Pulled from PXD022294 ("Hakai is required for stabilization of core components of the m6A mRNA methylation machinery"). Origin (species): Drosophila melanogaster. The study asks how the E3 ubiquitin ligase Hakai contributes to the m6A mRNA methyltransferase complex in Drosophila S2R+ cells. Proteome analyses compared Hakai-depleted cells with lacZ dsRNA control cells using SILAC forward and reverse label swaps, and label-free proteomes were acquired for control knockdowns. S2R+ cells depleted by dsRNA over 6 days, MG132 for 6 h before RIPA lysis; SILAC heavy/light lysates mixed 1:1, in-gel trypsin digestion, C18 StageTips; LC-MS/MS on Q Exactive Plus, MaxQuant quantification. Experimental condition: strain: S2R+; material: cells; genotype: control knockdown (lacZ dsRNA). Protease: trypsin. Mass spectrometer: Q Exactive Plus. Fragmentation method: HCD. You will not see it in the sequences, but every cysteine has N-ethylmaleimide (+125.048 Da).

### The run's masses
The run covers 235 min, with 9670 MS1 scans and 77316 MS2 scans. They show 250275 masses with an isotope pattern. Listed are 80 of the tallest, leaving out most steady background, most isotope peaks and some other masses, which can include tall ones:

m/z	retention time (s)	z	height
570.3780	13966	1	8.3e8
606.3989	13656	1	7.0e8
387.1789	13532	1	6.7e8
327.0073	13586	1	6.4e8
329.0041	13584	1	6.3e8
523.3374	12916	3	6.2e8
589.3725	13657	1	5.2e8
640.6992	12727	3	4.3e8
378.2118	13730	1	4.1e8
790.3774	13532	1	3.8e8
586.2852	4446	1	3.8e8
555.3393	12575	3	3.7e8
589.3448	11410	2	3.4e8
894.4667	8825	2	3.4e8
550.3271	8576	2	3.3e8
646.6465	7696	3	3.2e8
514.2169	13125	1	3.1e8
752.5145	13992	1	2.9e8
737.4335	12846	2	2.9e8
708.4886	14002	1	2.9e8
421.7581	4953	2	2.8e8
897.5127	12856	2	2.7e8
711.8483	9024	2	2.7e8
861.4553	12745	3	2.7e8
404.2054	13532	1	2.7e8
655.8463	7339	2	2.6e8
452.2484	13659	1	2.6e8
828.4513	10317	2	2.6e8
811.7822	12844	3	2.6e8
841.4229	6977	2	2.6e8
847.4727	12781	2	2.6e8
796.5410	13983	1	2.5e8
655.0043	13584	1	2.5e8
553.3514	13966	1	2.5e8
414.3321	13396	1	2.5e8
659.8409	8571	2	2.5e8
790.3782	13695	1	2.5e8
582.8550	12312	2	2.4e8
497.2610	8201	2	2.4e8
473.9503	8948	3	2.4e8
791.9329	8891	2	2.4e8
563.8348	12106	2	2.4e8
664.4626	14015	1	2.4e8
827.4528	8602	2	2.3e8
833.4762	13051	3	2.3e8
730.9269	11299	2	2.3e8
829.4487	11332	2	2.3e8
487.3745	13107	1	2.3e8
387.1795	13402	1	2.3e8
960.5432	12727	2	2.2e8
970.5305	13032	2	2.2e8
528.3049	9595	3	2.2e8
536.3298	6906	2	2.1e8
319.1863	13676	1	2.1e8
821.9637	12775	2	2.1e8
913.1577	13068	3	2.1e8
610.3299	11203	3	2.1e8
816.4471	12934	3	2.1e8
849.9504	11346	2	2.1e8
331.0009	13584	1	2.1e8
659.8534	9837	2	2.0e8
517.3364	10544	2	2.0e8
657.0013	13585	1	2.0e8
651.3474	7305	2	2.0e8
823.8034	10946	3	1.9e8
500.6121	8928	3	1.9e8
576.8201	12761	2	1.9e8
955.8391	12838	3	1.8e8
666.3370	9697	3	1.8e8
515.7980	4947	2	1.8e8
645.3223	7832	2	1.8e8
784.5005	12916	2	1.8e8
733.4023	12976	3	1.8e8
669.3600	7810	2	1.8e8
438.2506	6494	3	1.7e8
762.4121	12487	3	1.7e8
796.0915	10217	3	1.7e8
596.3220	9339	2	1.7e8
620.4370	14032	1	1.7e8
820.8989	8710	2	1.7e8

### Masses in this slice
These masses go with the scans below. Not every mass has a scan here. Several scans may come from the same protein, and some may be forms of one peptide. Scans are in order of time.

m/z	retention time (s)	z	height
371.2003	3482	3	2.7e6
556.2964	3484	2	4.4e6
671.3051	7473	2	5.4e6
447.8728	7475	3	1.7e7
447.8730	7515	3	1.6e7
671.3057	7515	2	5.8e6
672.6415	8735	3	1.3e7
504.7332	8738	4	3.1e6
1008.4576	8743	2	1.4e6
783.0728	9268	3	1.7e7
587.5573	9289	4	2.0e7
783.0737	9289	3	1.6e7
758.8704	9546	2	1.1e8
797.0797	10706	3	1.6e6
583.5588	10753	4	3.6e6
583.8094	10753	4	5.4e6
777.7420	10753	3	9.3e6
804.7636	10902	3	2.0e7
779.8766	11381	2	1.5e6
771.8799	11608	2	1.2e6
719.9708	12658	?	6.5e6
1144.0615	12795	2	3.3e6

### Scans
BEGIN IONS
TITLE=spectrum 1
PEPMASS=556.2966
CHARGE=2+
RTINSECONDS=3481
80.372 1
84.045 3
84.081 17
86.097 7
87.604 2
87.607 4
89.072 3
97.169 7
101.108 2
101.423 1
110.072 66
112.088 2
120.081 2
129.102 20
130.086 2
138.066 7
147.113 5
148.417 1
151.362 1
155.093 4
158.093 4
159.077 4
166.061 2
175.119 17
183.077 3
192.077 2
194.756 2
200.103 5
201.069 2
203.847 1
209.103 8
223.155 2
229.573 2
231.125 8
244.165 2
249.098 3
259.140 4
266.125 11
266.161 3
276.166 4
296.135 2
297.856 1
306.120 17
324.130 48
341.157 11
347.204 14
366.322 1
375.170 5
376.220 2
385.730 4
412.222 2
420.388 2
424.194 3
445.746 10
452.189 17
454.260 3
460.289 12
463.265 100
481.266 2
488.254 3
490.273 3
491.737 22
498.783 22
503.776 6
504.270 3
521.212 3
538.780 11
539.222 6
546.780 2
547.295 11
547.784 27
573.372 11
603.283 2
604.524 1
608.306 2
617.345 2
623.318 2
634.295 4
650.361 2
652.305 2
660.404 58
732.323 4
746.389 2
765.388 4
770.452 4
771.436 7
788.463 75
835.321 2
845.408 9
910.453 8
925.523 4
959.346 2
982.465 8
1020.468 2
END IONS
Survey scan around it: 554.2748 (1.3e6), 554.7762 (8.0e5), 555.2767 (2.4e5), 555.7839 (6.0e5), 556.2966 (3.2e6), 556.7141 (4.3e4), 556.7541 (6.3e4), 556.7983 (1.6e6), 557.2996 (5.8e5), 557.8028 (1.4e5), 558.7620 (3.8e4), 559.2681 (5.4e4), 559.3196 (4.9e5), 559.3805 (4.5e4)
Hits:
1. DAHQSLLATR - 0.99
Protein: Pyruvate carboxylase (Pcb, Q0E9E2)
Fragment matches: 84.045 -> imm. Q-NH3, 86.097 -> imm. L/I, 110.072 -> imm. H, 112.088 -> imm. R-NH3, 158.093 -> y1-NH3+, 159.077 -> a2+, 175.119 -> y1+, 209.103 -> int AH, 259.140 -> y2-NH3+, 266.125 -> int HQ, 276.166 -> y2+, 296.135 -> a3+, 306.120 -> b3-H2O+, 324.130 -> b3+, 347.204 -> y3+, 385.730 -> y7-H2O++, 424.194 -> a4+, 452.189 -> b4+, 454.260 -> y8-H2O++, 460.289 -> y4+, 463.265 -> y8++, 490.273 -> y9-NH3++, 498.783 -> y9++, 521.212 -> b5-H2O+, 539.222 -> b5+, 547.295 -> parent-H2O++, 547.784 -> parent-NH3++, 573.372 -> y5+, 634.295 -> b6-H2O+, 652.305 -> b6+, 660.404 -> y6+, 765.388 -> b7+, 770.452 -> y7-H2O+, 771.436 -> y7-NH3+, 788.463 -> y7+, 925.523 -> y8+

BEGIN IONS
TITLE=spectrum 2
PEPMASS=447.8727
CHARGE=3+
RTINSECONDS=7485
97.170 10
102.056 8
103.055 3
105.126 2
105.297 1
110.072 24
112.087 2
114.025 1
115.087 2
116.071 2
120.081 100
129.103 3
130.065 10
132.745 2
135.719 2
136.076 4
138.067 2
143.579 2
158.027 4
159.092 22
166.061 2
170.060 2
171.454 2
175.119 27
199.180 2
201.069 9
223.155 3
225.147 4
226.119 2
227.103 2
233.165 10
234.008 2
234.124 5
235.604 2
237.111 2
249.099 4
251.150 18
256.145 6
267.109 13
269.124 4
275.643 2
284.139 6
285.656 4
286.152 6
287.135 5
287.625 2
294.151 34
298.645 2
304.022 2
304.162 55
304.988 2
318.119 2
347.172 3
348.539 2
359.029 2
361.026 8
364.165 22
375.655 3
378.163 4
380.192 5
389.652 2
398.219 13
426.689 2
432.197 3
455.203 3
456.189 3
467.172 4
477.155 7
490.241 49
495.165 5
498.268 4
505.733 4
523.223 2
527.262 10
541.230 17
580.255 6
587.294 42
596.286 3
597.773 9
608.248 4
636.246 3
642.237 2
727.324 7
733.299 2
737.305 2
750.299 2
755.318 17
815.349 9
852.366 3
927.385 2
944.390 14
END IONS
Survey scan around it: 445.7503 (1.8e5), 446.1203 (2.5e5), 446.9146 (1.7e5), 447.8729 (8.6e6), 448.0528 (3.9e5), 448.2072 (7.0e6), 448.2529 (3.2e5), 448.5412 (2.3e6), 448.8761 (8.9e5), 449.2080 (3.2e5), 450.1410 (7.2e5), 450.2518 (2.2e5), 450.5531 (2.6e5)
Hits:
1. FLHECPWER - 0.99
Protein: Pyruvate carboxylase (Pcb, Q0E9E2)
Fragment matches: 102.056 -> imm. E, 110.072 -> imm. H, 112.087 -> imm. R-NH3, 120.081 -> imm. F, 143.579 -> y2-H2O++, 159.092 -> imm. W, 175.119 -> y1+, 223.155 -> int LH-CO, 233.165 -> a2+, 237.111 -> y3-NH3++, 249.099 -> int HE-H2O, 251.150 -> int LH, 256.145 -> int PW-CO, 267.109 -> int HE, 284.139 -> int PW, 286.152 -> y2-H2O+, 287.135 -> y2-NH3+, 294.151 -> y4++, 304.162 -> y2+, 378.163 -> b5++, 380.192 -> int LHE, 398.219 -> b3+, 426.689 -> b6++, 477.155 -> int HEC-H2O, 490.241 -> y3+, 495.165 -> int HEC, 527.262 -> b4+, 541.230 -> y7++, 587.294 -> y4+, 597.773 -> y8++, 608.248 -> int LHEC, 727.324 -> a5+, 737.305 -> b5-H2O+, 755.318 -> b5+, 815.349 -> y5+, 852.366 -> b6+, 944.390 -> y6+

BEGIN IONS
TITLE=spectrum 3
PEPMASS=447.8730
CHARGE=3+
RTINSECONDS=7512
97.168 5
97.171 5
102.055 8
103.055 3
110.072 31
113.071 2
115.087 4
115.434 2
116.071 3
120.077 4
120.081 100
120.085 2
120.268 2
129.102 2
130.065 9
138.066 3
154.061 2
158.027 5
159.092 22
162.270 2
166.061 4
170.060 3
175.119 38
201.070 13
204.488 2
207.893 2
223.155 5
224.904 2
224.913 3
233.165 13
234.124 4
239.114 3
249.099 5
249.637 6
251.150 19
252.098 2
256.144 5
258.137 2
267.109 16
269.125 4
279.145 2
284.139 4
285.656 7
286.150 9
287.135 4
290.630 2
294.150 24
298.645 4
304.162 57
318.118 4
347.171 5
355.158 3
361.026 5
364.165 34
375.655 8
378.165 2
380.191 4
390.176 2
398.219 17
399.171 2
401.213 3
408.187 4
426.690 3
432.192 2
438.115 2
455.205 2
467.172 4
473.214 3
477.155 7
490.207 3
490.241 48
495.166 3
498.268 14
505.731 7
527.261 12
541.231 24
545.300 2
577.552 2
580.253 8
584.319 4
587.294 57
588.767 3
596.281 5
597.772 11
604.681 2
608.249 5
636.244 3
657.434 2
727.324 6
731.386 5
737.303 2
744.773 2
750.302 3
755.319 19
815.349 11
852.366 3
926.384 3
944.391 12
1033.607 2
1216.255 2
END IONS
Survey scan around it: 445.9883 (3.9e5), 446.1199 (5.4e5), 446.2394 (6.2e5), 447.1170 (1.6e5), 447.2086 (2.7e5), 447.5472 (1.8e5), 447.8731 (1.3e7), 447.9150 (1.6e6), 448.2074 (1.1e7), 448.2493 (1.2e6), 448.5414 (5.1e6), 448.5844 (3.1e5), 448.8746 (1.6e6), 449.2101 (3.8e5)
Same precursor as scan 2 and at about the same time. Shared peaks include scan 2's y2+, y3+, y4+, y4++, y5+, y6+, y7++ and y8++.
Hits:
1. FLHECPWER - 0.99
Protein: Pyruvate carboxylase (Pcb, Q0E9E2)
Fragment matches: 102.055 -> imm. E, 110.072 -> imm. H, 120.081 -> imm. F, 159.092 -> imm. W, 175.119 -> y1+, 223.155 -> int LH-CO, 233.165 -> a2+, 239.114 -> int HE-CO, 249.099 -> int HE-H2O, 251.150 -> int LH, 256.144 -> int PW-CO, 267.109 -> int HE, 284.139 -> int PW, 286.150 -> y2-H2O+, 287.135 -> y2-NH3+, 294.150 -> y4++, 304.162 -> y2+, 378.165 -> b5++, 380.191 -> int LHE, 398.219 -> b3+, 399.171 -> y5-H2O++, 426.690 -> b6++, 473.214 -> y3-NH3+, 477.155 -> int HEC-H2O, 490.241 -> y3+, 495.166 -> int HEC, 527.261 -> b4+, 541.231 -> y7++, 587.294 -> y4+, 588.767 -> y8-H2O++, 597.772 -> y8++, 608.249 -> int LHEC, 727.324 -> a5+, 737.303 -> b5-H2O+, 755.319 -> b5+, 815.349 -> y5+, 852.366 -> b6+, 926.384 -> y6-H2O+, 944.391 -> y6+
Further peaks fit a co-eluting peptide: VAHIYFLPPER/3 at m/z 447.92, with 401.213 -> y3+, 498.268 -> y4+, 584.319 -> b5+, 731.386 -> b6+

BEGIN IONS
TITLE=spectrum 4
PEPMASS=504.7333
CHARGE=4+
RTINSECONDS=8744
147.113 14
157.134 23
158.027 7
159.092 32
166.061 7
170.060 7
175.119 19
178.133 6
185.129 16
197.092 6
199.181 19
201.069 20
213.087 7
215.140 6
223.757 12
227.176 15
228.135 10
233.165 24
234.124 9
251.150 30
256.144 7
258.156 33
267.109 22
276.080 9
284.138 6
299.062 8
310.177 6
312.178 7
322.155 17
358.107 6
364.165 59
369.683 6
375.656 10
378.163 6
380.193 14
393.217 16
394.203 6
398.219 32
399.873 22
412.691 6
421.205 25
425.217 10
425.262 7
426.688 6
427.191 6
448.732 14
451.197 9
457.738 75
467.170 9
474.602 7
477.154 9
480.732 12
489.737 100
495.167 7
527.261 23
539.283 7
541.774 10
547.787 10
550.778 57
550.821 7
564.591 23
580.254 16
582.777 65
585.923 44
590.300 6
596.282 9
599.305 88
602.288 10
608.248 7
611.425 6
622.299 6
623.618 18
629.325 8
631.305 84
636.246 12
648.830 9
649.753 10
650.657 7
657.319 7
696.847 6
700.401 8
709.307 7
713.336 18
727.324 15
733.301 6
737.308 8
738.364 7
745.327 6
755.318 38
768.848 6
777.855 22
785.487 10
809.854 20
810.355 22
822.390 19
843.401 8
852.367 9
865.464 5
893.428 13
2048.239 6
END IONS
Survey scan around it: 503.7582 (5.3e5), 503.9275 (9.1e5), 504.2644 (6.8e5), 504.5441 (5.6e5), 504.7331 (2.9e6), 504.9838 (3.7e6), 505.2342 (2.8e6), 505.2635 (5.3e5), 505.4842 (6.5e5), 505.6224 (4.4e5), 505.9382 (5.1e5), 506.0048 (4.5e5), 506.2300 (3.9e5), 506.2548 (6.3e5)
Compared with scan 3, this peptide measures about 674.31 Da heavier. Shared peaks include scan 3's b3+, b4+, b5+, b5++, b6+, b6++ and y1+. Shifted by that mass, divided by the ion's charge: scan 3's y4++ to 631.305 (y9++ here).
Hits:
1. FLHECPWERLEEM(+15.99)R - 0.99
Protein: Pyruvate carboxylase (Pcb, Q0E9E2)
Fragment matches: 159.092 -> imm. W, 175.119 -> y1+, 233.165 -> a2+, 258.156 -> y2-CH4SO+, 322.155 -> y2+, 378.163 -> b5++, 380.193 -> int LHE, 393.217 -> y6-CH4SO++, 398.219 -> b3+, 421.205 -> y9+++, 425.217 -> y6++, 426.688 -> b6++, 427.191 -> b6++ iso1, 451.197 -> y3+, 457.738 -> y7-CH4SO++, 477.154 -> int HEC-H2O, 480.732 -> y7-H2O++, 489.737 -> y7++, 495.167 -> int HEC, 527.261 -> b4+, 550.778 -> y8-CH4SO++, 582.777 -> y8++, 585.923 -> y12+++, 599.305 -> y9-CH4SO++, 608.248 -> int LHEC, 622.299 -> y9-H2O++, 623.618 -> y13+++, 629.325 -> y5-CH4SO+, 631.305 -> y9++, 713.336 -> y10-CH4SO++, 727.324 -> a5+, 737.308 -> b5-H2O+, 745.327 -> y10++, 755.318 -> b5+, 777.855 -> y11-CH4SO++, 809.854 -> y11++, 810.355 -> y11++ iso1, 852.367 -> b6+

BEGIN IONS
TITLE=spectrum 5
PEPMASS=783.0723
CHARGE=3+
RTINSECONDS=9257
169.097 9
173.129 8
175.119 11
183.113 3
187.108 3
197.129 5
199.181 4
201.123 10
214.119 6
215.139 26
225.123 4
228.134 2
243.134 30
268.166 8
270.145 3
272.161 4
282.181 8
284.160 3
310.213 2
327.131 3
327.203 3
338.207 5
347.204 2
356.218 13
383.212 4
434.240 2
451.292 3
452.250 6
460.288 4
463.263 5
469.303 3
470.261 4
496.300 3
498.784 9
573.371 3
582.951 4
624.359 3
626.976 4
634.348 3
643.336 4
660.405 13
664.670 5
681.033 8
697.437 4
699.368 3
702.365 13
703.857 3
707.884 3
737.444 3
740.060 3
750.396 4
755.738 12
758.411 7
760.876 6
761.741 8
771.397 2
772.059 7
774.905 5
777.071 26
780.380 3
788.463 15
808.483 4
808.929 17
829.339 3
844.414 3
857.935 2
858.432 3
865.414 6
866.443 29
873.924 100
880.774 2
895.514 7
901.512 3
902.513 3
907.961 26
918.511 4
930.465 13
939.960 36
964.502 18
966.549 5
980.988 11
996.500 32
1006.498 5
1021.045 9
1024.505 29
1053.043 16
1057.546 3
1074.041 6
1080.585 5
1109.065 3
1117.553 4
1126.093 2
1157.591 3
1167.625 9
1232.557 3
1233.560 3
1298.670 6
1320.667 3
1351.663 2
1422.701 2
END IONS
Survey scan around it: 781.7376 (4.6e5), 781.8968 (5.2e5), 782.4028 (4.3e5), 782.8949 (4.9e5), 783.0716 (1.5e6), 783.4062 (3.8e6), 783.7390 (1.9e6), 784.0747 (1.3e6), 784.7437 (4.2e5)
Relative to scan 1, this peptide measures about 1235.62 Da heavier. The peaks in common include that scan's y1+, y3+, y4+, y5+, y6+, y7+, y8++ and y9++.
Hits:
1. ELLLM(+15.99)DTTFRDAHQSLLATR - 0.99
Protein: Pyruvate carboxylase (Pcb, Q0E9E2)
Fragment matches: 175.119 -> y1+, 215.139 -> a2+, 225.123 -> b2-H2O+, 243.134 -> b2+, 338.207 -> b3-H2O+, 347.204 -> y3+, 356.218 -> b3+, 451.292 -> b4-H2O+, 460.288 -> y4+, 463.263 -> y8++, 469.303 -> b4+, 498.784 -> y9++, 573.371 -> y5+, 634.348 -> y11++, 660.405 -> y6+, 664.670 -> y17+++, 699.368 -> y12-NH3++, 702.365 -> y18+++, 707.884 -> y12++, 740.060 -> y19+++, 758.411 -> y13++, 761.741 -> parent-CH4SO+++, 777.071 -> parent-H2O+++, 780.380 -> b13++, 788.463 -> y7+, 808.929 -> y14++, 844.414 -> b14++, 857.935 -> y15-NH3++, 858.432 -> y15-NH3++ iso1, 866.443 -> y15++, 907.961 -> y16-CH4SO++, 939.960 -> y16++, 964.502 -> y17-CH4SO++, 996.500 -> y17++, 1021.045 -> y18-CH4SO++, 1053.043 -> y18++, 1351.663 -> b11+, 1422.701 -> b12+

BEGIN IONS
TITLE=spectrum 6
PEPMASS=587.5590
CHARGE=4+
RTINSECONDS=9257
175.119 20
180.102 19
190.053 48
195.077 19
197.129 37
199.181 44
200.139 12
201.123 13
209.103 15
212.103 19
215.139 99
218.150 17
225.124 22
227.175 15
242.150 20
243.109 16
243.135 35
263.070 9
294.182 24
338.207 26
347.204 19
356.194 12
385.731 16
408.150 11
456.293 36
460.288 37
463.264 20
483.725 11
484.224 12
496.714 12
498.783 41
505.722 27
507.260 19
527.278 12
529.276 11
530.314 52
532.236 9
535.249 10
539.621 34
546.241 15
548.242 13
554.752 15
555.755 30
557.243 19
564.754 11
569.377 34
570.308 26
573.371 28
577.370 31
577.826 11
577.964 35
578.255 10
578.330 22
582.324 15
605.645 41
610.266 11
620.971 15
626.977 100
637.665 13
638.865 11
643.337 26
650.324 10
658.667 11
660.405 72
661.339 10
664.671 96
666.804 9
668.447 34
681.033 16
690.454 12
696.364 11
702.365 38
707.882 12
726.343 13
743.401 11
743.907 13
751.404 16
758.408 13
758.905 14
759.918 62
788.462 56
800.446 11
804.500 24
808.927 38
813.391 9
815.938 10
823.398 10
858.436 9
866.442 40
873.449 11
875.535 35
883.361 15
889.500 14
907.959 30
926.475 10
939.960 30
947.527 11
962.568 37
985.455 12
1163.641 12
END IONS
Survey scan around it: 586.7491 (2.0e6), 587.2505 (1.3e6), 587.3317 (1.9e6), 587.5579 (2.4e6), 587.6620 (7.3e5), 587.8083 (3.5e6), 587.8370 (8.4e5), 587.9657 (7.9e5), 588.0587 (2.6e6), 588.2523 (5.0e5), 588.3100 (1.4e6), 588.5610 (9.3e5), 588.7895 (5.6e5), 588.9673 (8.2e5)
The same neutral mass as scan 5, in a different charge state and at about the same time. Shared peaks include that scan's y9++, y12++, y13++, y14++, y15++, y16++, y17+++ and y18+++.
Hits:
1. ELLLM(+15.99)DTTFRDAHQSLLATR - 0.99
Protein: Pyruvate carboxylase (Pcb, Q0E9E2)
Fragment matches: 175.119 -> y1+, 215.139 -> a2+, 225.124 -> b2-H2O+, 243.135 -> b2+, 338.207 -> b3-H2O+, 347.204 -> y3+, 385.731 -> y7-H2O++, 460.288 -> y4+, 463.264 -> y8++, 498.783 -> y9++, 539.621 -> y14+++, 573.371 -> y5+, 577.964 -> y15+++, 626.977 -> y16+++, 660.405 -> y6+, 664.671 -> y17+++, 702.365 -> y18+++, 707.882 -> y12++, 758.408 -> y13++, 758.905 -> y13++ iso1, 788.462 -> y7+, 808.927 -> y14++, 866.442 -> y15++, 907.959 -> y16-CH4SO++, 939.960 -> y16++

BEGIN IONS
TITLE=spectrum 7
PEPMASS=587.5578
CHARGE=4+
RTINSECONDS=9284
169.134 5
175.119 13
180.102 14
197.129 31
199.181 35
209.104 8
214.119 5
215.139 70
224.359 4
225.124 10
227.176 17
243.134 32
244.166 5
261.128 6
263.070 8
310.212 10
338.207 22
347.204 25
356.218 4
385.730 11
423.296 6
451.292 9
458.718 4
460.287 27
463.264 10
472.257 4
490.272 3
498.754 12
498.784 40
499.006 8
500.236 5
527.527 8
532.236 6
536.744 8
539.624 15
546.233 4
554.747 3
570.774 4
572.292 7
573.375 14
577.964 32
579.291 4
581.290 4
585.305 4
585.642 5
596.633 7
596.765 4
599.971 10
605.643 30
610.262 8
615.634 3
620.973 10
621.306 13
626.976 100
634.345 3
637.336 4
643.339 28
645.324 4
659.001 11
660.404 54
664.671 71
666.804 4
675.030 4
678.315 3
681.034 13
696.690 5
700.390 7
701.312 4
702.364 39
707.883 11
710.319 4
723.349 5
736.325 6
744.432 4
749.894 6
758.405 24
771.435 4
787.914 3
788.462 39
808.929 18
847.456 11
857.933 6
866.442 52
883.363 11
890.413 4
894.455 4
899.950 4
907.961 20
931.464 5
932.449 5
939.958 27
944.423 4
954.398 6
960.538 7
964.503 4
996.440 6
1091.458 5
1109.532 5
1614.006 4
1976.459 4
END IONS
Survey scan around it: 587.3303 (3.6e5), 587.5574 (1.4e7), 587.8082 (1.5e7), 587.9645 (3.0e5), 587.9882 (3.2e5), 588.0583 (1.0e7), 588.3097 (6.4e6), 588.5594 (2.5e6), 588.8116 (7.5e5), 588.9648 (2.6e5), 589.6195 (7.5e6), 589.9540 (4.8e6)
Same precursor as scan 6 and at about the same time. The peaks in common include that scan's y14++, y14+++, y15++, y15+++, y16++, y16+++, y17+++ and y18+++.
Hits:
1. ELLLM(+15.99)DTTFRDAHQSLLATR - 0.99
Protein: Pyruvate carboxylase (Pcb, Q0E9E2)
Fragment matches: 175.119 -> y1+, 199.181 -> int LL-CO, 209.104 -> int AH, 215.139 -> a2+, 225.124 -> b2-H2O+, 227.176 -> int LL, 243.134 -> b2+, 261.128 -> int LM(+15.99), 263.070 -> int M(+15.99)D, 338.207 -> b3-H2O+, 347.204 -> y3+, 356.218 -> b3+, 385.730 -> y7-H2O++, 451.292 -> b4-H2O+, 460.287 -> y4+, 463.264 -> y8++, 472.257 -> y12+++, 490.272 -> y9-NH3++, 498.754 -> y17++++, 498.784 -> y9++, 499.006 -> y17++++ iso1, 539.624 -> y14+++, 573.375 -> y5+, 577.964 -> y15+++, 626.976 -> y16+++, 634.345 -> y11++, 660.404 -> y6+, 664.671 -> y17+++, 702.364 -> y18+++, 707.883 -> y12++, 749.894 -> y13-NH3++, 758.405 -> y13++, 771.435 -> y7-NH3+, 788.462 -> y7+, 808.929 -> y14++, 857.933 -> y15-NH3++, 866.442 -> y15++, 907.961 -> y16-CH4SO++, 939.958 -> y16++

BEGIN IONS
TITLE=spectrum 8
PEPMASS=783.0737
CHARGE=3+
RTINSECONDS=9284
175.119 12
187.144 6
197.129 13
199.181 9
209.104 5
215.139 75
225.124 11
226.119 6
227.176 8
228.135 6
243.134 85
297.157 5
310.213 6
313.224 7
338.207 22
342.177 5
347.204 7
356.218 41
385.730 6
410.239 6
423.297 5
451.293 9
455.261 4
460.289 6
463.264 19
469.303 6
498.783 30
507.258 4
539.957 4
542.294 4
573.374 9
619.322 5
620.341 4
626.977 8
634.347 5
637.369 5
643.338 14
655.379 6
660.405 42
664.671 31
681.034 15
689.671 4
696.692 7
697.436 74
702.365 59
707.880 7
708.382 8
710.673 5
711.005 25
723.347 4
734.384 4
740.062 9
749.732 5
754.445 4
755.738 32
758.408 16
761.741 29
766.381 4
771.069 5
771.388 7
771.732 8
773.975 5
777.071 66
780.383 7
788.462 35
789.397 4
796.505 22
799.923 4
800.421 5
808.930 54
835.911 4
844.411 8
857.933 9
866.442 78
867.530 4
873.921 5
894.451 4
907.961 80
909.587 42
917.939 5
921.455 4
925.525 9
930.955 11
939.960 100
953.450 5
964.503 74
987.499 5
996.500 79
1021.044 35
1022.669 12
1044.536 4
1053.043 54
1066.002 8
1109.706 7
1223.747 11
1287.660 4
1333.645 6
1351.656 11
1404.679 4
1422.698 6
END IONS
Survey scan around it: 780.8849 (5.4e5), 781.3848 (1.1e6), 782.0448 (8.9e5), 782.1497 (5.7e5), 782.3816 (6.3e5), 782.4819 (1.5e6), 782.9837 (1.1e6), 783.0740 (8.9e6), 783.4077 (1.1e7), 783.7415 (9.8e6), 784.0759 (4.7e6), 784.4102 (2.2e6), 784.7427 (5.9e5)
The same neutral mass as scan 7, at another charge and at about the same time. Recurring here: that scan's y11++, y12++, y13++, y14++, y15++, y16++, y17+++ and y18+++.
Hits:
1. ELLLM(+15.99)DTTFRDAHQSLLATR - 0.99
Protein: Pyruvate carboxylase (Pcb, Q0E9E2)
Fragment matches: 175.119 -> y1+, 199.181 -> int LL-CO, 209.104 -> int AH, 215.139 -> a2+, 225.124 -> b2-H2O+, 227.176 -> int LL, 243.134 -> b2+, 338.207 -> b3-H2O+, 347.204 -> y3+, 356.218 -> b3+, 385.730 -> y7-H2O++, 451.293 -> b4-H2O+, 460.289 -> y4+, 463.264 -> y8++, 469.303 -> b4+, 498.783 -> y9++, 573.374 -> y5+, 634.347 -> y11++, 660.405 -> y6+, 664.671 -> y17+++, 702.365 -> y18+++, 707.880 -> y12++, 708.382 -> y12++ iso1, 740.062 -> y19+++, 758.408 -> y13++, 761.741 -> parent-CH4SO+++, 777.071 -> parent-H2O+++, 780.383 -> b13++, 788.462 -> y7+, 799.923 -> y14-H2O++, 800.421 -> y14-NH3++, 808.930 -> y14++, 844.411 -> b14++, 857.933 -> y15-NH3++, 866.442 -> y15++, 907.961 -> y16-CH4SO++, 925.525 -> y8+, 930.955 -> y16-H2O++, 939.960 -> y16++, 964.503 -> y17-CH4SO++, 987.499 -> y17-H2O++, 996.500 -> y17++, 1021.044 -> y18-CH4SO++, 1044.536 -> y18-NH3++, 1053.043 -> y18++, 1287.660 -> b11-CH4SO+, 1333.645 -> b11-H2O+, 1351.656 -> b11+, 1404.679 -> b12-H2O+, 1422.698 -> b12+

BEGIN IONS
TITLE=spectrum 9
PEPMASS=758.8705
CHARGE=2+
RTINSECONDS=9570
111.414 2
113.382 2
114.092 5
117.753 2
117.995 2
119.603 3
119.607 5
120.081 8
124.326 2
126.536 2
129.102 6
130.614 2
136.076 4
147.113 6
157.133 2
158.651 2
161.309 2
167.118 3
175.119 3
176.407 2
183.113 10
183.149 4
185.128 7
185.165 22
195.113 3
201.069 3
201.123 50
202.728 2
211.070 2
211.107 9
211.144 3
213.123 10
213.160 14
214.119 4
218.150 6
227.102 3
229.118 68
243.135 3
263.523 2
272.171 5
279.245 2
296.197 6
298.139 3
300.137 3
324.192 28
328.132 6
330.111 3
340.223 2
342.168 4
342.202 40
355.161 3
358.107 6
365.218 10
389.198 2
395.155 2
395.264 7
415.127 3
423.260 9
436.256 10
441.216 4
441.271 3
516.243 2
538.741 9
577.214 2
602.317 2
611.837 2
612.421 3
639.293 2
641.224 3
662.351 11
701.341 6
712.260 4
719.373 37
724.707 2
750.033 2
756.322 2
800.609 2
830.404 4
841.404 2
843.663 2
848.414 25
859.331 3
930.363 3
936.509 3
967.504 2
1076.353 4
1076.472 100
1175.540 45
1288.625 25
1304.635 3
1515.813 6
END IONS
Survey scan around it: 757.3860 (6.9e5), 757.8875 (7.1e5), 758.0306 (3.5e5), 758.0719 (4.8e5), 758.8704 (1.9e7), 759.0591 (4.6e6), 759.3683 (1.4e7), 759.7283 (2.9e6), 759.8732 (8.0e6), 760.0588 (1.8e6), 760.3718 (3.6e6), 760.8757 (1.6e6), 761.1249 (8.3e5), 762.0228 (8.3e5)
Hits:
1. EVLVCEGPEAFAK - 0.99
Protein: Pyruvate carboxylase (Pcb, Q0E9E2)
Fragment matches: 120.081 -> imm. F, 129.102 -> y1-H2O+, 147.113 -> y1+, 185.165 -> int VL-CO, 201.123 -> a2+, 211.107 -> b2-H2O+, 213.160 -> int VL, 218.150 -> y2+, 227.102 -> int PE, 229.118 -> b2+, 298.139 -> int PEA, 300.137 -> int VC-CO, 324.192 -> b3-H2O+, 328.132 -> int VC, 330.111 -> int CE-CO, 342.202 -> b3+, 355.161 -> int GPEA, 358.107 -> int CE, 365.218 -> y3+, 415.127 -> int CEG, 423.260 -> b4-H2O+, 436.256 -> y4+, 441.216 -> int LVC, 441.271 -> b4+, 516.243 -> int PEAFA, 538.741 -> y9++, 662.351 -> y6+, 719.373 -> y7+, 830.404 -> y8-H2O+, 848.414 -> y8+, 1076.472 -> y9+, 1175.540 -> y10+, 1288.625 -> y11+

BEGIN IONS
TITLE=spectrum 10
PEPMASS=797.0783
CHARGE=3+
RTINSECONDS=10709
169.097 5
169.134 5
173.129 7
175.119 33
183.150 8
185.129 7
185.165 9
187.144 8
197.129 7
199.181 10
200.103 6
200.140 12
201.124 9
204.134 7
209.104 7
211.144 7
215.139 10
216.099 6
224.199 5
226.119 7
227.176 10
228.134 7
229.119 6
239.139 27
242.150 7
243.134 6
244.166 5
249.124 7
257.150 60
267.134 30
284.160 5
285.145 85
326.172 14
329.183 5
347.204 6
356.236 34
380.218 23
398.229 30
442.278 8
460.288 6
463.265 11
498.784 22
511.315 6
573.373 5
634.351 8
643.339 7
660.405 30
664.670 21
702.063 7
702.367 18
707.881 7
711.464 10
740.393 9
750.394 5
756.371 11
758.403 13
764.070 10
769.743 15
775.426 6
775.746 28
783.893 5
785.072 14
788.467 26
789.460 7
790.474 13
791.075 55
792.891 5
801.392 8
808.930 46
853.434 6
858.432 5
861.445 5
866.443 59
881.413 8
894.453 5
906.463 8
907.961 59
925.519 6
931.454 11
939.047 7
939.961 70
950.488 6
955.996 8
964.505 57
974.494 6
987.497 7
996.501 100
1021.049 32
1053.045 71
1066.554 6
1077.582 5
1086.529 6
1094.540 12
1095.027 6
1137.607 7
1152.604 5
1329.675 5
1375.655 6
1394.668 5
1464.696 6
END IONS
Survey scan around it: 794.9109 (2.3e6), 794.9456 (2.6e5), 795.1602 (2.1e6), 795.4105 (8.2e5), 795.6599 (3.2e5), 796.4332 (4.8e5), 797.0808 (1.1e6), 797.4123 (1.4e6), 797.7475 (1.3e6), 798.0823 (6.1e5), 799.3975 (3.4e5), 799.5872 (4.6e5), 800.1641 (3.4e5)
Compared with scan 6, the neutral mass is about 42.01 Da heavier. The peaks in common include that scan's y9++, y12++, y13++, y14++, y15++, y16++, y17+++ and y18+++. Shifted by that mass: scan 6's b2+ to 285.145.
Hits:
1. (+42.01)-ELLLM(+15.99)DTTFRDAHQSLLATR - 0.55
Protein: Pyruvate carboxylase (Pcb, Q0E9E2), if the peptide is right
Fragment matches: 173.129 -> int SL-CO, 175.119 -> y1+, 185.129 -> int LA, 199.181 -> int LL-CO, 201.124 -> int SL, 209.104 -> int AH, 216.099 -> int QS, 227.176 -> int LL, 249.124 -> int TF, 257.150 -> a2+, 267.134 -> b2-H2O+, 285.145 -> b2+, 329.183 -> int QSL, 347.204 -> y3+, 380.218 -> b3-H2O+, 398.229 -> b3+, 442.278 -> y4-H2O+, 460.288 -> y4+, 463.265 -> y8++, 498.784 -> y9++, 511.315 -> b4+, 573.373 -> y5+, 634.351 -> y11++, 660.405 -> y6+, 664.670 -> y17+++, 702.367 -> y18+++, 707.881 -> y12++, 758.403 -> y13++, 775.746 -> parent-CH4SO+++, 788.467 -> y7+, 791.075 -> parent-H2O+++, 801.392 -> b13++, 808.930 -> y14++, 866.443 -> y15++, 907.961 -> y16-CH4SO++, 925.519 -> y8+, 931.454 -> y16-NH3++, 939.961 -> y16++, 964.505 -> y17-CH4SO++, 987.497 -> y17-H2O++, 996.501 -> y17++, 1021.049 -> y18-CH4SO++, 1053.045 -> y18++, 1329.675 -> b11-CH4SO+, 1375.655 -> b11-H2O+, 1464.696 -> b12+

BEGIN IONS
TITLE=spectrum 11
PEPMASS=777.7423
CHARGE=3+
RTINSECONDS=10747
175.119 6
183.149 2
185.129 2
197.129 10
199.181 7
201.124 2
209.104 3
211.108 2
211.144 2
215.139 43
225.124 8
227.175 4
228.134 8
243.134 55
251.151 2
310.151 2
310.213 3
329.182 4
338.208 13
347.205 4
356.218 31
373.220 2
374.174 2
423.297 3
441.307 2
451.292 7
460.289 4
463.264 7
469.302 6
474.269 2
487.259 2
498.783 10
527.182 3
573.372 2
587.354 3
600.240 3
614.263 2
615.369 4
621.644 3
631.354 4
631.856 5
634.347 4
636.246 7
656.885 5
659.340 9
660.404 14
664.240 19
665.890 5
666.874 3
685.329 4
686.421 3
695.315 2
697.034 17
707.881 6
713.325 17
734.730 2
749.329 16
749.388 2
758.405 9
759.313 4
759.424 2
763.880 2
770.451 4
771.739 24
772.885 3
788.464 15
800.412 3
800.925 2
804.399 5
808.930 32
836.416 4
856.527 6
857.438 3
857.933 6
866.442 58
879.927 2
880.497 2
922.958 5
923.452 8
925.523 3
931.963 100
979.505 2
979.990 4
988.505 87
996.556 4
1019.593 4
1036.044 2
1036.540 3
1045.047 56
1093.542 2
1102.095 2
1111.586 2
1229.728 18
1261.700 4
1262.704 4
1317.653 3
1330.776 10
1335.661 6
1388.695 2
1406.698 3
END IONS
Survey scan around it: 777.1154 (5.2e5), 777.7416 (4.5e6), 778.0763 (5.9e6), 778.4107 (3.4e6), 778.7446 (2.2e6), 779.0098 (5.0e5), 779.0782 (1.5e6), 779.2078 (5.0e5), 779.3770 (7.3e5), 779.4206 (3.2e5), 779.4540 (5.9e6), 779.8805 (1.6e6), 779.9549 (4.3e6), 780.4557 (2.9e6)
Compared with scan 5, this peptide measures about 15.99 Da lighter. Recurring here: that scan's y7+, y8++, y9++, y11++, y12++, y13++, y14++ and y15++. Moved by the same mass, divided by the ion's charge: that scan's b11+ to 1335.661, b12+ to 1406.698, b14++ to 836.416, y16++ to 931.963, y17++ to 988.505.
Hits:
1. ELLLMDTTFRDAHQSLLATR - 0.99
Protein: Pyruvate carboxylase (Pcb, Q0E9E2)
Fragment matches: 175.119 -> y1+, 185.129 -> int LA, 199.181 -> int LL-CO, 201.124 -> int SL, 209.104 -> int AH, 215.139 -> a2+, 225.124 -> b2-H2O+, 227.175 -> int LL, 243.134 -> b2+, 329.182 -> int QSL, 338.208 -> b3-H2O+, 347.205 -> y3+, 356.218 -> b3+, 441.307 -> a4+, 451.292 -> b4-H2O+, 460.289 -> y4+, 463.264 -> y8++, 469.302 -> b4+, 498.783 -> y9++, 573.372 -> y5+, 634.347 -> y11++, 659.340 -> y17+++, 660.404 -> y6+, 697.034 -> y18+++, 707.881 -> y12++, 734.730 -> y19+++, 758.405 -> y13++, 770.451 -> y7-H2O+, 771.739 -> parent-H2O+++, 788.464 -> y7+, 800.412 -> y14-NH3++, 808.930 -> y14++, 836.416 -> b14++, 857.438 -> y15-H2O++, 857.933 -> y15-NH3++, 866.442 -> y15++, 879.927 -> b15++, 922.958 -> y16-H2O++, 923.452 -> y16-NH3++, 925.523 -> y8+, 931.963 -> y16++, 979.505 -> y17-H2O++, 979.990 -> y17-NH3++, 988.505 -> y17++, 996.556 -> y9+, 1036.044 -> y18-H2O++, 1036.540 -> y18-NH3++, 1045.047 -> y18++, 1111.586 -> y10+, 1317.653 -> b11-H2O+, 1335.661 -> b11+, 1388.695 -> b12-H2O+, 1406.698 -> b12+

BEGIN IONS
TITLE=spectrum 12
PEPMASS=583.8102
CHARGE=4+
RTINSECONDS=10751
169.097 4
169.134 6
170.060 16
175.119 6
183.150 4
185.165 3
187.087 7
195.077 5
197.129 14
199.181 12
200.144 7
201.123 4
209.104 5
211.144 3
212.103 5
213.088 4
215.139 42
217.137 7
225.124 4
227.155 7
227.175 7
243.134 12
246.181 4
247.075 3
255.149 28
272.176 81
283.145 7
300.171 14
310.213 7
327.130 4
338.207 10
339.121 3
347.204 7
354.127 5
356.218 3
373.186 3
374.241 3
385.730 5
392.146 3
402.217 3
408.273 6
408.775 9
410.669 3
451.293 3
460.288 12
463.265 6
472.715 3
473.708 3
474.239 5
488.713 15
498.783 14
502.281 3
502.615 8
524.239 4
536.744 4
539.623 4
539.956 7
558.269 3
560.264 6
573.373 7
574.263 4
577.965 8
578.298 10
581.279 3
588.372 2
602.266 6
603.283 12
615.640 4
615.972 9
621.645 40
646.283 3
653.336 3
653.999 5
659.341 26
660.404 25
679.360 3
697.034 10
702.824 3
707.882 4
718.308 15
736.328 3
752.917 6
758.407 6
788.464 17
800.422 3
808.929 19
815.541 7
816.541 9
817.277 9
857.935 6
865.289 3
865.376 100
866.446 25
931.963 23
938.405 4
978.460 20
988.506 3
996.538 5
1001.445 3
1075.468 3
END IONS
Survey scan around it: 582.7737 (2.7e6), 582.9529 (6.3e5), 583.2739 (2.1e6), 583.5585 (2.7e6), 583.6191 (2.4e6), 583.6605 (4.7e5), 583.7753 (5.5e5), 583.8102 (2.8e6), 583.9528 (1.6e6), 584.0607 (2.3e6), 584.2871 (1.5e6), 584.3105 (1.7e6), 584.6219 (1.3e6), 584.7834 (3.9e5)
Hits:
1. ELLLMDTTFRDAHQSLLATR isolated at M+1 - 0.99
Protein: Pyruvate carboxylase (Pcb, Q0E9E2)
Fragment matches: 175.119 -> y1+, 215.139 -> a2+, 225.124 -> b2-H2O+, 243.134 -> b2+, 338.207 -> b3-H2O+, 347.204 -> y3+, 356.218 -> b3+, 385.730 -> y7-H2O++, 451.293 -> b4-H2O+, 460.288 -> y4+, 463.265 -> y8++, 498.783 -> y9++, 539.623 -> y14+++, 539.956 -> y14+++ iso1, 573.373 -> y5+, 577.965 -> y15+++, 578.298 -> y15+++ iso1, 621.645 -> y16+++, 659.341 -> y17+++, 660.404 -> y6+, 697.034 -> y18+++, 707.882 -> y12++, 758.407 -> y13++, 788.464 -> y7+, 800.422 -> y14-NH3++, 808.929 -> y14++, 857.935 -> y15-NH3++, 866.446 -> y15++, 931.963 -> y16++, 988.506 -> y17++

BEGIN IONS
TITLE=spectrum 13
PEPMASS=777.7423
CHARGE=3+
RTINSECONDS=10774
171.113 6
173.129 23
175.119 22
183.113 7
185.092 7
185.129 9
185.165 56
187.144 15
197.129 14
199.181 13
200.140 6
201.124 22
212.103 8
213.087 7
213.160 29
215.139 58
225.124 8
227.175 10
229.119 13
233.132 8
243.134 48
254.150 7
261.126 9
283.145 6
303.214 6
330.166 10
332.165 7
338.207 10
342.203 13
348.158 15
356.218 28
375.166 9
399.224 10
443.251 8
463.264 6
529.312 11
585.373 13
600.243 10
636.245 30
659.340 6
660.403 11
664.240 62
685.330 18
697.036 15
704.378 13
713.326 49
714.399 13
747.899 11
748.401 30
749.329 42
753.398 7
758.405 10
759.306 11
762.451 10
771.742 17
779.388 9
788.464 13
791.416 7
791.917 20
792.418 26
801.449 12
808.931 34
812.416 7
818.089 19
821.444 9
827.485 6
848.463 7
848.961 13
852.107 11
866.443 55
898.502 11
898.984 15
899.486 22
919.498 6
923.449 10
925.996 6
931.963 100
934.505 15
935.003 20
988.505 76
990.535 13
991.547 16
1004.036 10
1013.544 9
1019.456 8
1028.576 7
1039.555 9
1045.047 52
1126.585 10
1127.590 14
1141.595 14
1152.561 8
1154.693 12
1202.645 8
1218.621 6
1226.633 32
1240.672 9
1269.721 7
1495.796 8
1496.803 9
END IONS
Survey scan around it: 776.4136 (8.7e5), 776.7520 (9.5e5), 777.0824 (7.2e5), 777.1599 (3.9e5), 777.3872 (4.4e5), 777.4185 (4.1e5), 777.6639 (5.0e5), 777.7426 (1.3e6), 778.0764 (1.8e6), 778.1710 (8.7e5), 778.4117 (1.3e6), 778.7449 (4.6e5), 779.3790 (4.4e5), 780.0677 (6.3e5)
The same precursor as scan 11 and at about the same time. Recurring here: that scan's y13++, y14++, y15++, y16++, y17++, y17+++, y18++ and y18+++.
Hits:
1. ELLLMDTTFRDAHQSLLATR - 0.99
Protein: Pyruvate carboxylase (Pcb, Q0E9E2)
Fragment matches: 175.119 -> y1+, 215.139 -> a2+, 225.124 -> b2-H2O+, 243.134 -> b2+, 338.207 -> b3-H2O+, 356.218 -> b3+, 463.264 -> y8++, 659.340 -> y17+++, 660.403 -> y6+, 697.036 -> y18+++, 758.405 -> y13++, 771.742 -> parent-H2O+++, 788.464 -> y7+, 808.931 -> y14++, 866.443 -> y15++, 923.449 -> y16-NH3++, 931.963 -> y16++, 988.505 -> y17++, 1045.047 -> y18++

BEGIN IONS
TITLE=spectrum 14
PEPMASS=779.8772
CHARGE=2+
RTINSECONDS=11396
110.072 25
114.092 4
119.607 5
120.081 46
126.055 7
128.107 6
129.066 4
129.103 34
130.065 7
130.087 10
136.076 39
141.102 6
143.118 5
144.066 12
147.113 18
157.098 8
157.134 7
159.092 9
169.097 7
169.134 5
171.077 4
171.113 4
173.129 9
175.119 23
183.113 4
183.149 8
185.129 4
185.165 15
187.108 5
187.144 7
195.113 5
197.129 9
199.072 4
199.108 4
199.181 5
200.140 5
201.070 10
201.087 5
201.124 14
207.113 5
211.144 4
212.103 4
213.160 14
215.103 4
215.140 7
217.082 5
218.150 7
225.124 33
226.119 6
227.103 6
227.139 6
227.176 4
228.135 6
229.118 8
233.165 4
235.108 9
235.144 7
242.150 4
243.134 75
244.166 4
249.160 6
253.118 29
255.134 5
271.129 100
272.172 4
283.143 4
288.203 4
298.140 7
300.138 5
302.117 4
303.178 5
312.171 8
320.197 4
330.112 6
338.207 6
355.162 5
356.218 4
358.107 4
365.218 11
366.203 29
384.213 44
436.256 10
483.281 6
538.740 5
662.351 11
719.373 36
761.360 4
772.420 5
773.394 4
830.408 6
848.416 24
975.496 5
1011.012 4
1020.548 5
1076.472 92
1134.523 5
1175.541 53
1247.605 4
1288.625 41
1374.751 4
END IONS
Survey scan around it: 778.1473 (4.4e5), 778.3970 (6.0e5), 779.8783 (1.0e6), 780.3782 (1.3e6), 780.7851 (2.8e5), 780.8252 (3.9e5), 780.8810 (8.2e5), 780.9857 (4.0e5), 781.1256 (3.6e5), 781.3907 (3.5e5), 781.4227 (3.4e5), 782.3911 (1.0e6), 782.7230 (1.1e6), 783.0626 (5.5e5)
Relative to scan 9, the neutral mass is about 42.01 Da heavier. Shared peaks include scan 9's y4+, y6+, y7+, y8+, y9+, y9++, y10+ and y11+. Moved by the same mass: scan 9's b2+ to 271.129, b3+ to 384.213, b4+ to 483.281.
Hits:
1. (+42.01)-EVLVCEGPEAFAK - 0.75
Protein: Pyruvate carboxylase (Pcb, Q0E9E2), if the peptide is right
Fragment matches: 120.081 -> imm. F, 129.103 -> y1-H2O+, 130.087 -> y1-NH3+, 144.066 -> a1+, 147.113 -> y1+, 185.165 -> int VL-CO, 199.108 -> int PE-CO, 200.140 -> y2-H2O+, 201.087 -> int EA, 201.124 -> y2-NH3+, 213.160 -> int VL, 218.150 -> y2+, 227.103 -> int PE, 243.134 -> a2+, 253.118 -> b2-H2O+, 271.129 -> b2+, 298.140 -> int PEA, 330.112 -> int CE-CO, 355.162 -> int GPEA, 356.218 -> a3+, 358.107 -> int CE, 365.218 -> y3+, 366.203 -> b3-H2O+, 384.213 -> b3+, 436.256 -> y4+, 483.281 -> b4+, 538.740 -> y9++, 662.351 -> y6+, 719.373 -> y7+, 830.408 -> y8-H2O+, 848.416 -> y8+, 1076.472 -> y9+, 1175.541 -> y10+, 1288.625 -> y11+

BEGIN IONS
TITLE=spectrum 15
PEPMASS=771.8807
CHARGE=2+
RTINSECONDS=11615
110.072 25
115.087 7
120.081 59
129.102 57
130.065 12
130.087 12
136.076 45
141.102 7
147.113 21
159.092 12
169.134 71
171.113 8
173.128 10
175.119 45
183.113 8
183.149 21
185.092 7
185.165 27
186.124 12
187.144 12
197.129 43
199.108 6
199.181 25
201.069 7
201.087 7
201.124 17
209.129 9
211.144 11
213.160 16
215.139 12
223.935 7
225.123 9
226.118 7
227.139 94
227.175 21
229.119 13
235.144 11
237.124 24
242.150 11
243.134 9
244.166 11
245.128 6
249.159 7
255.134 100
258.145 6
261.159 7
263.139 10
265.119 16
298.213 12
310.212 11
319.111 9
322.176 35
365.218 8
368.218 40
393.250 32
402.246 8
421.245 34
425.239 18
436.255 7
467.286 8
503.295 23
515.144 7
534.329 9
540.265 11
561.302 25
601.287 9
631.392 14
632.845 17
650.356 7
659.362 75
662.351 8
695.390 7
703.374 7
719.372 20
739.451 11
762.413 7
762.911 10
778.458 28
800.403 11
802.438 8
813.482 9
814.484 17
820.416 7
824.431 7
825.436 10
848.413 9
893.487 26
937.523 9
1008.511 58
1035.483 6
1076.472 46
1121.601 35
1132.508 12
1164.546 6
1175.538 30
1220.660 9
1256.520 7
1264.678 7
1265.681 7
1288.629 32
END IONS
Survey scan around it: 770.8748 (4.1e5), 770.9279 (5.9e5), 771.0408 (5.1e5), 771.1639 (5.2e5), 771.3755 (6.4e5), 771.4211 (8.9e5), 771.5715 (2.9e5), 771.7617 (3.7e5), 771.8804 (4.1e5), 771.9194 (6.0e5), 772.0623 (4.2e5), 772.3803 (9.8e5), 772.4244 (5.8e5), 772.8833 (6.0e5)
Compared with scan 9, this peptide measures about 26.02 Da heavier. Shared peaks include that scan's y3+, y4+, y6+, y7+, y8+, y9+, y10+ and y11+. Moved by the same mass: scan 9's b2+ to 255.134, b3+ to 368.218, b4+ to 467.286.
Hits:
1. (+26.02)-EVLVCEGPEAFAK - 0.85
Protein: Pyruvate carboxylase (Pcb, Q0E9E2)
Fragment matches: 120.081 -> imm. F, 129.102 -> y1-H2O+, 130.087 -> y1-NH3+, 147.113 -> y1+, 201.124 -> y2-NH3+, 227.139 -> a2+, 237.124 -> b2-H2O+, 255.134 -> b2+, 365.218 -> y3+, 368.218 -> b3+, 436.255 -> y4+, 467.286 -> b4+, 662.351 -> y6+, 719.372 -> y7+, 848.413 -> y8+, 1076.472 -> y9+, 1175.538 -> y10+, 1288.629 -> y11+

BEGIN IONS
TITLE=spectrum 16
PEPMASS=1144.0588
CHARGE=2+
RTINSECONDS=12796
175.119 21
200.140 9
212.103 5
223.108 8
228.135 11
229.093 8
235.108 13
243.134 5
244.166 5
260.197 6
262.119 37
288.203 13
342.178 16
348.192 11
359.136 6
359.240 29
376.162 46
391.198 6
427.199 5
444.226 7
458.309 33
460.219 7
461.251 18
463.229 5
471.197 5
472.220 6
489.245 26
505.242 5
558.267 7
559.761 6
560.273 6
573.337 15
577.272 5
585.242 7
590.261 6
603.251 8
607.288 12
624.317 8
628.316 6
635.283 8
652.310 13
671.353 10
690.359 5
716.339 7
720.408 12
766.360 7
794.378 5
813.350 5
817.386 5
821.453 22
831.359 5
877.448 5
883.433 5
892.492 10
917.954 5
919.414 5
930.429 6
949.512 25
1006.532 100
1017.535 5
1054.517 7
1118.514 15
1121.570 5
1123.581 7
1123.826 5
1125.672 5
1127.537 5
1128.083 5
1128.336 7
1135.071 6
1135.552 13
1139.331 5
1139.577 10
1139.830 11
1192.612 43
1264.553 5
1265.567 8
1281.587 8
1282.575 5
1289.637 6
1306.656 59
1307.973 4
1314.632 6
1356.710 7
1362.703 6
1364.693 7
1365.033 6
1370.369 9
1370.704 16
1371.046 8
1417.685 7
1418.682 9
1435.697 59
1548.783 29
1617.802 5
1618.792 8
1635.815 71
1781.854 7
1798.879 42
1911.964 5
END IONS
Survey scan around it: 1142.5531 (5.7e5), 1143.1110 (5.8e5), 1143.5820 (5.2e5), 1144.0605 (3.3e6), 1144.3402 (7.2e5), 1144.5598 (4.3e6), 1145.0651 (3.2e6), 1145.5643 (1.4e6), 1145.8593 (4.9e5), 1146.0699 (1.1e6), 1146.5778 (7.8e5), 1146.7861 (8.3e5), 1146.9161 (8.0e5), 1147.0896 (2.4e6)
Hits:
1. FNNLYSLENWGGATFDVALR - 0.99
Protein: Pyruvate carboxylase (Pcb, Q0E9E2)
Fragment matches: 175.119 -> y1+, 200.140 -> int NL-CO, 228.135 -> int NL, 229.093 -> int NN, 243.134 -> int LE, 262.119 -> b2+, 288.203 -> y2+, 342.178 -> int NNL, 359.136 -> b3-NH3+, 359.240 -> y3+, 376.162 -> b3+, 391.198 -> int NLY, 458.309 -> y4+, 461.251 -> a4+, 472.220 -> b4-NH3+, 489.245 -> b4+, 505.242 -> int NNLY, 573.337 -> y5+, 624.317 -> a5+, 635.283 -> b5-NH3+, 652.310 -> b5+, 720.408 -> y6+, 821.453 -> y7+, 892.492 -> y8+, 949.512 -> y9+, 1006.532 -> y10+, 1135.552 -> parent-NH3++, 1192.612 -> y11+, 1281.587 -> b10+, 1289.637 -> y12-NH3+, 1306.656 -> y12+, 1417.685 -> y13-H2O+, 1418.682 -> y13-NH3+, 1435.697 -> y13+, 1548.783 -> y14+, 1617.802 -> y15-H2O+, 1618.792 -> y15-NH3+, 1635.815 -> y15+, 1781.854 -> y16-NH3+, 1798.879 -> y16+, 1911.964 -> y17+

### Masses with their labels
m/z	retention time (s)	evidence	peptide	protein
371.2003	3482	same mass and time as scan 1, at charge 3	DAHQSLLATR	Pcb
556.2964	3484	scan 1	DAHQSLLATR	Pcb
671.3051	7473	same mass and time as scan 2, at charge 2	FLHECPWER	Pcb
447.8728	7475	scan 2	FLHECPWER	Pcb
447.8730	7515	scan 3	FLHECPWER	Pcb
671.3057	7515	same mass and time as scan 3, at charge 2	FLHECPWER	Pcb
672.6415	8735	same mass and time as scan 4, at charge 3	FLHECPWERLEEM(+15.99)R	Pcb
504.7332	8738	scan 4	FLHECPWERLEEM(+15.99)R	Pcb
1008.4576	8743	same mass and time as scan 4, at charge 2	FLHECPWERLEEM(+15.99)R	Pcb
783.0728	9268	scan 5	ELLLM(+15.99)DTTFRDAHQSLLATR	Pcb
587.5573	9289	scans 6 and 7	ELLLM(+15.99)DTTFRDAHQSLLATR	Pcb
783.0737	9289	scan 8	ELLLM(+15.99)DTTFRDAHQSLLATR	Pcb
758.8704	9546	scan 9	EVLVCEGPEAFAK	Pcb
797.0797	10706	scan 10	(+42.01)-ELLLM(+15.99)DTTFRDAHQSLLATR (uncertain)	Pcb, if the peptide is right
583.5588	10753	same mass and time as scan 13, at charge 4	ELLLMDTTFRDAHQSLLATR	Pcb
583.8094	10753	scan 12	ELLLMDTTFRDAHQSLLATR isolated at M+1	Pcb
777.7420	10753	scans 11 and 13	ELLLMDTTFRDAHQSLLATR	Pcb
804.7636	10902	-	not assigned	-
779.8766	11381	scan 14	(+42.01)-EVLVCEGPEAFAK (uncertain)	Pcb, if the peptide is right
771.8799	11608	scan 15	(+26.02)-EVLVCEGPEAFAK	Pcb
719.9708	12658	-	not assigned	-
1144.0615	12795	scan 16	FNNLYSLENWGGATFDVALR	Pcb

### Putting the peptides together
- Scans 1, 2, 3, 4, 5, 6, 7, 8, 9, 11, 12, 13, 15 and 16: 6 peptides of Pyruvate carboxylase (Pcb, Q0E9E2). These scans cover residues 562-574, 581-600 and 617-650 of its 1197 residues. Scans 10 and 14 may belong here too.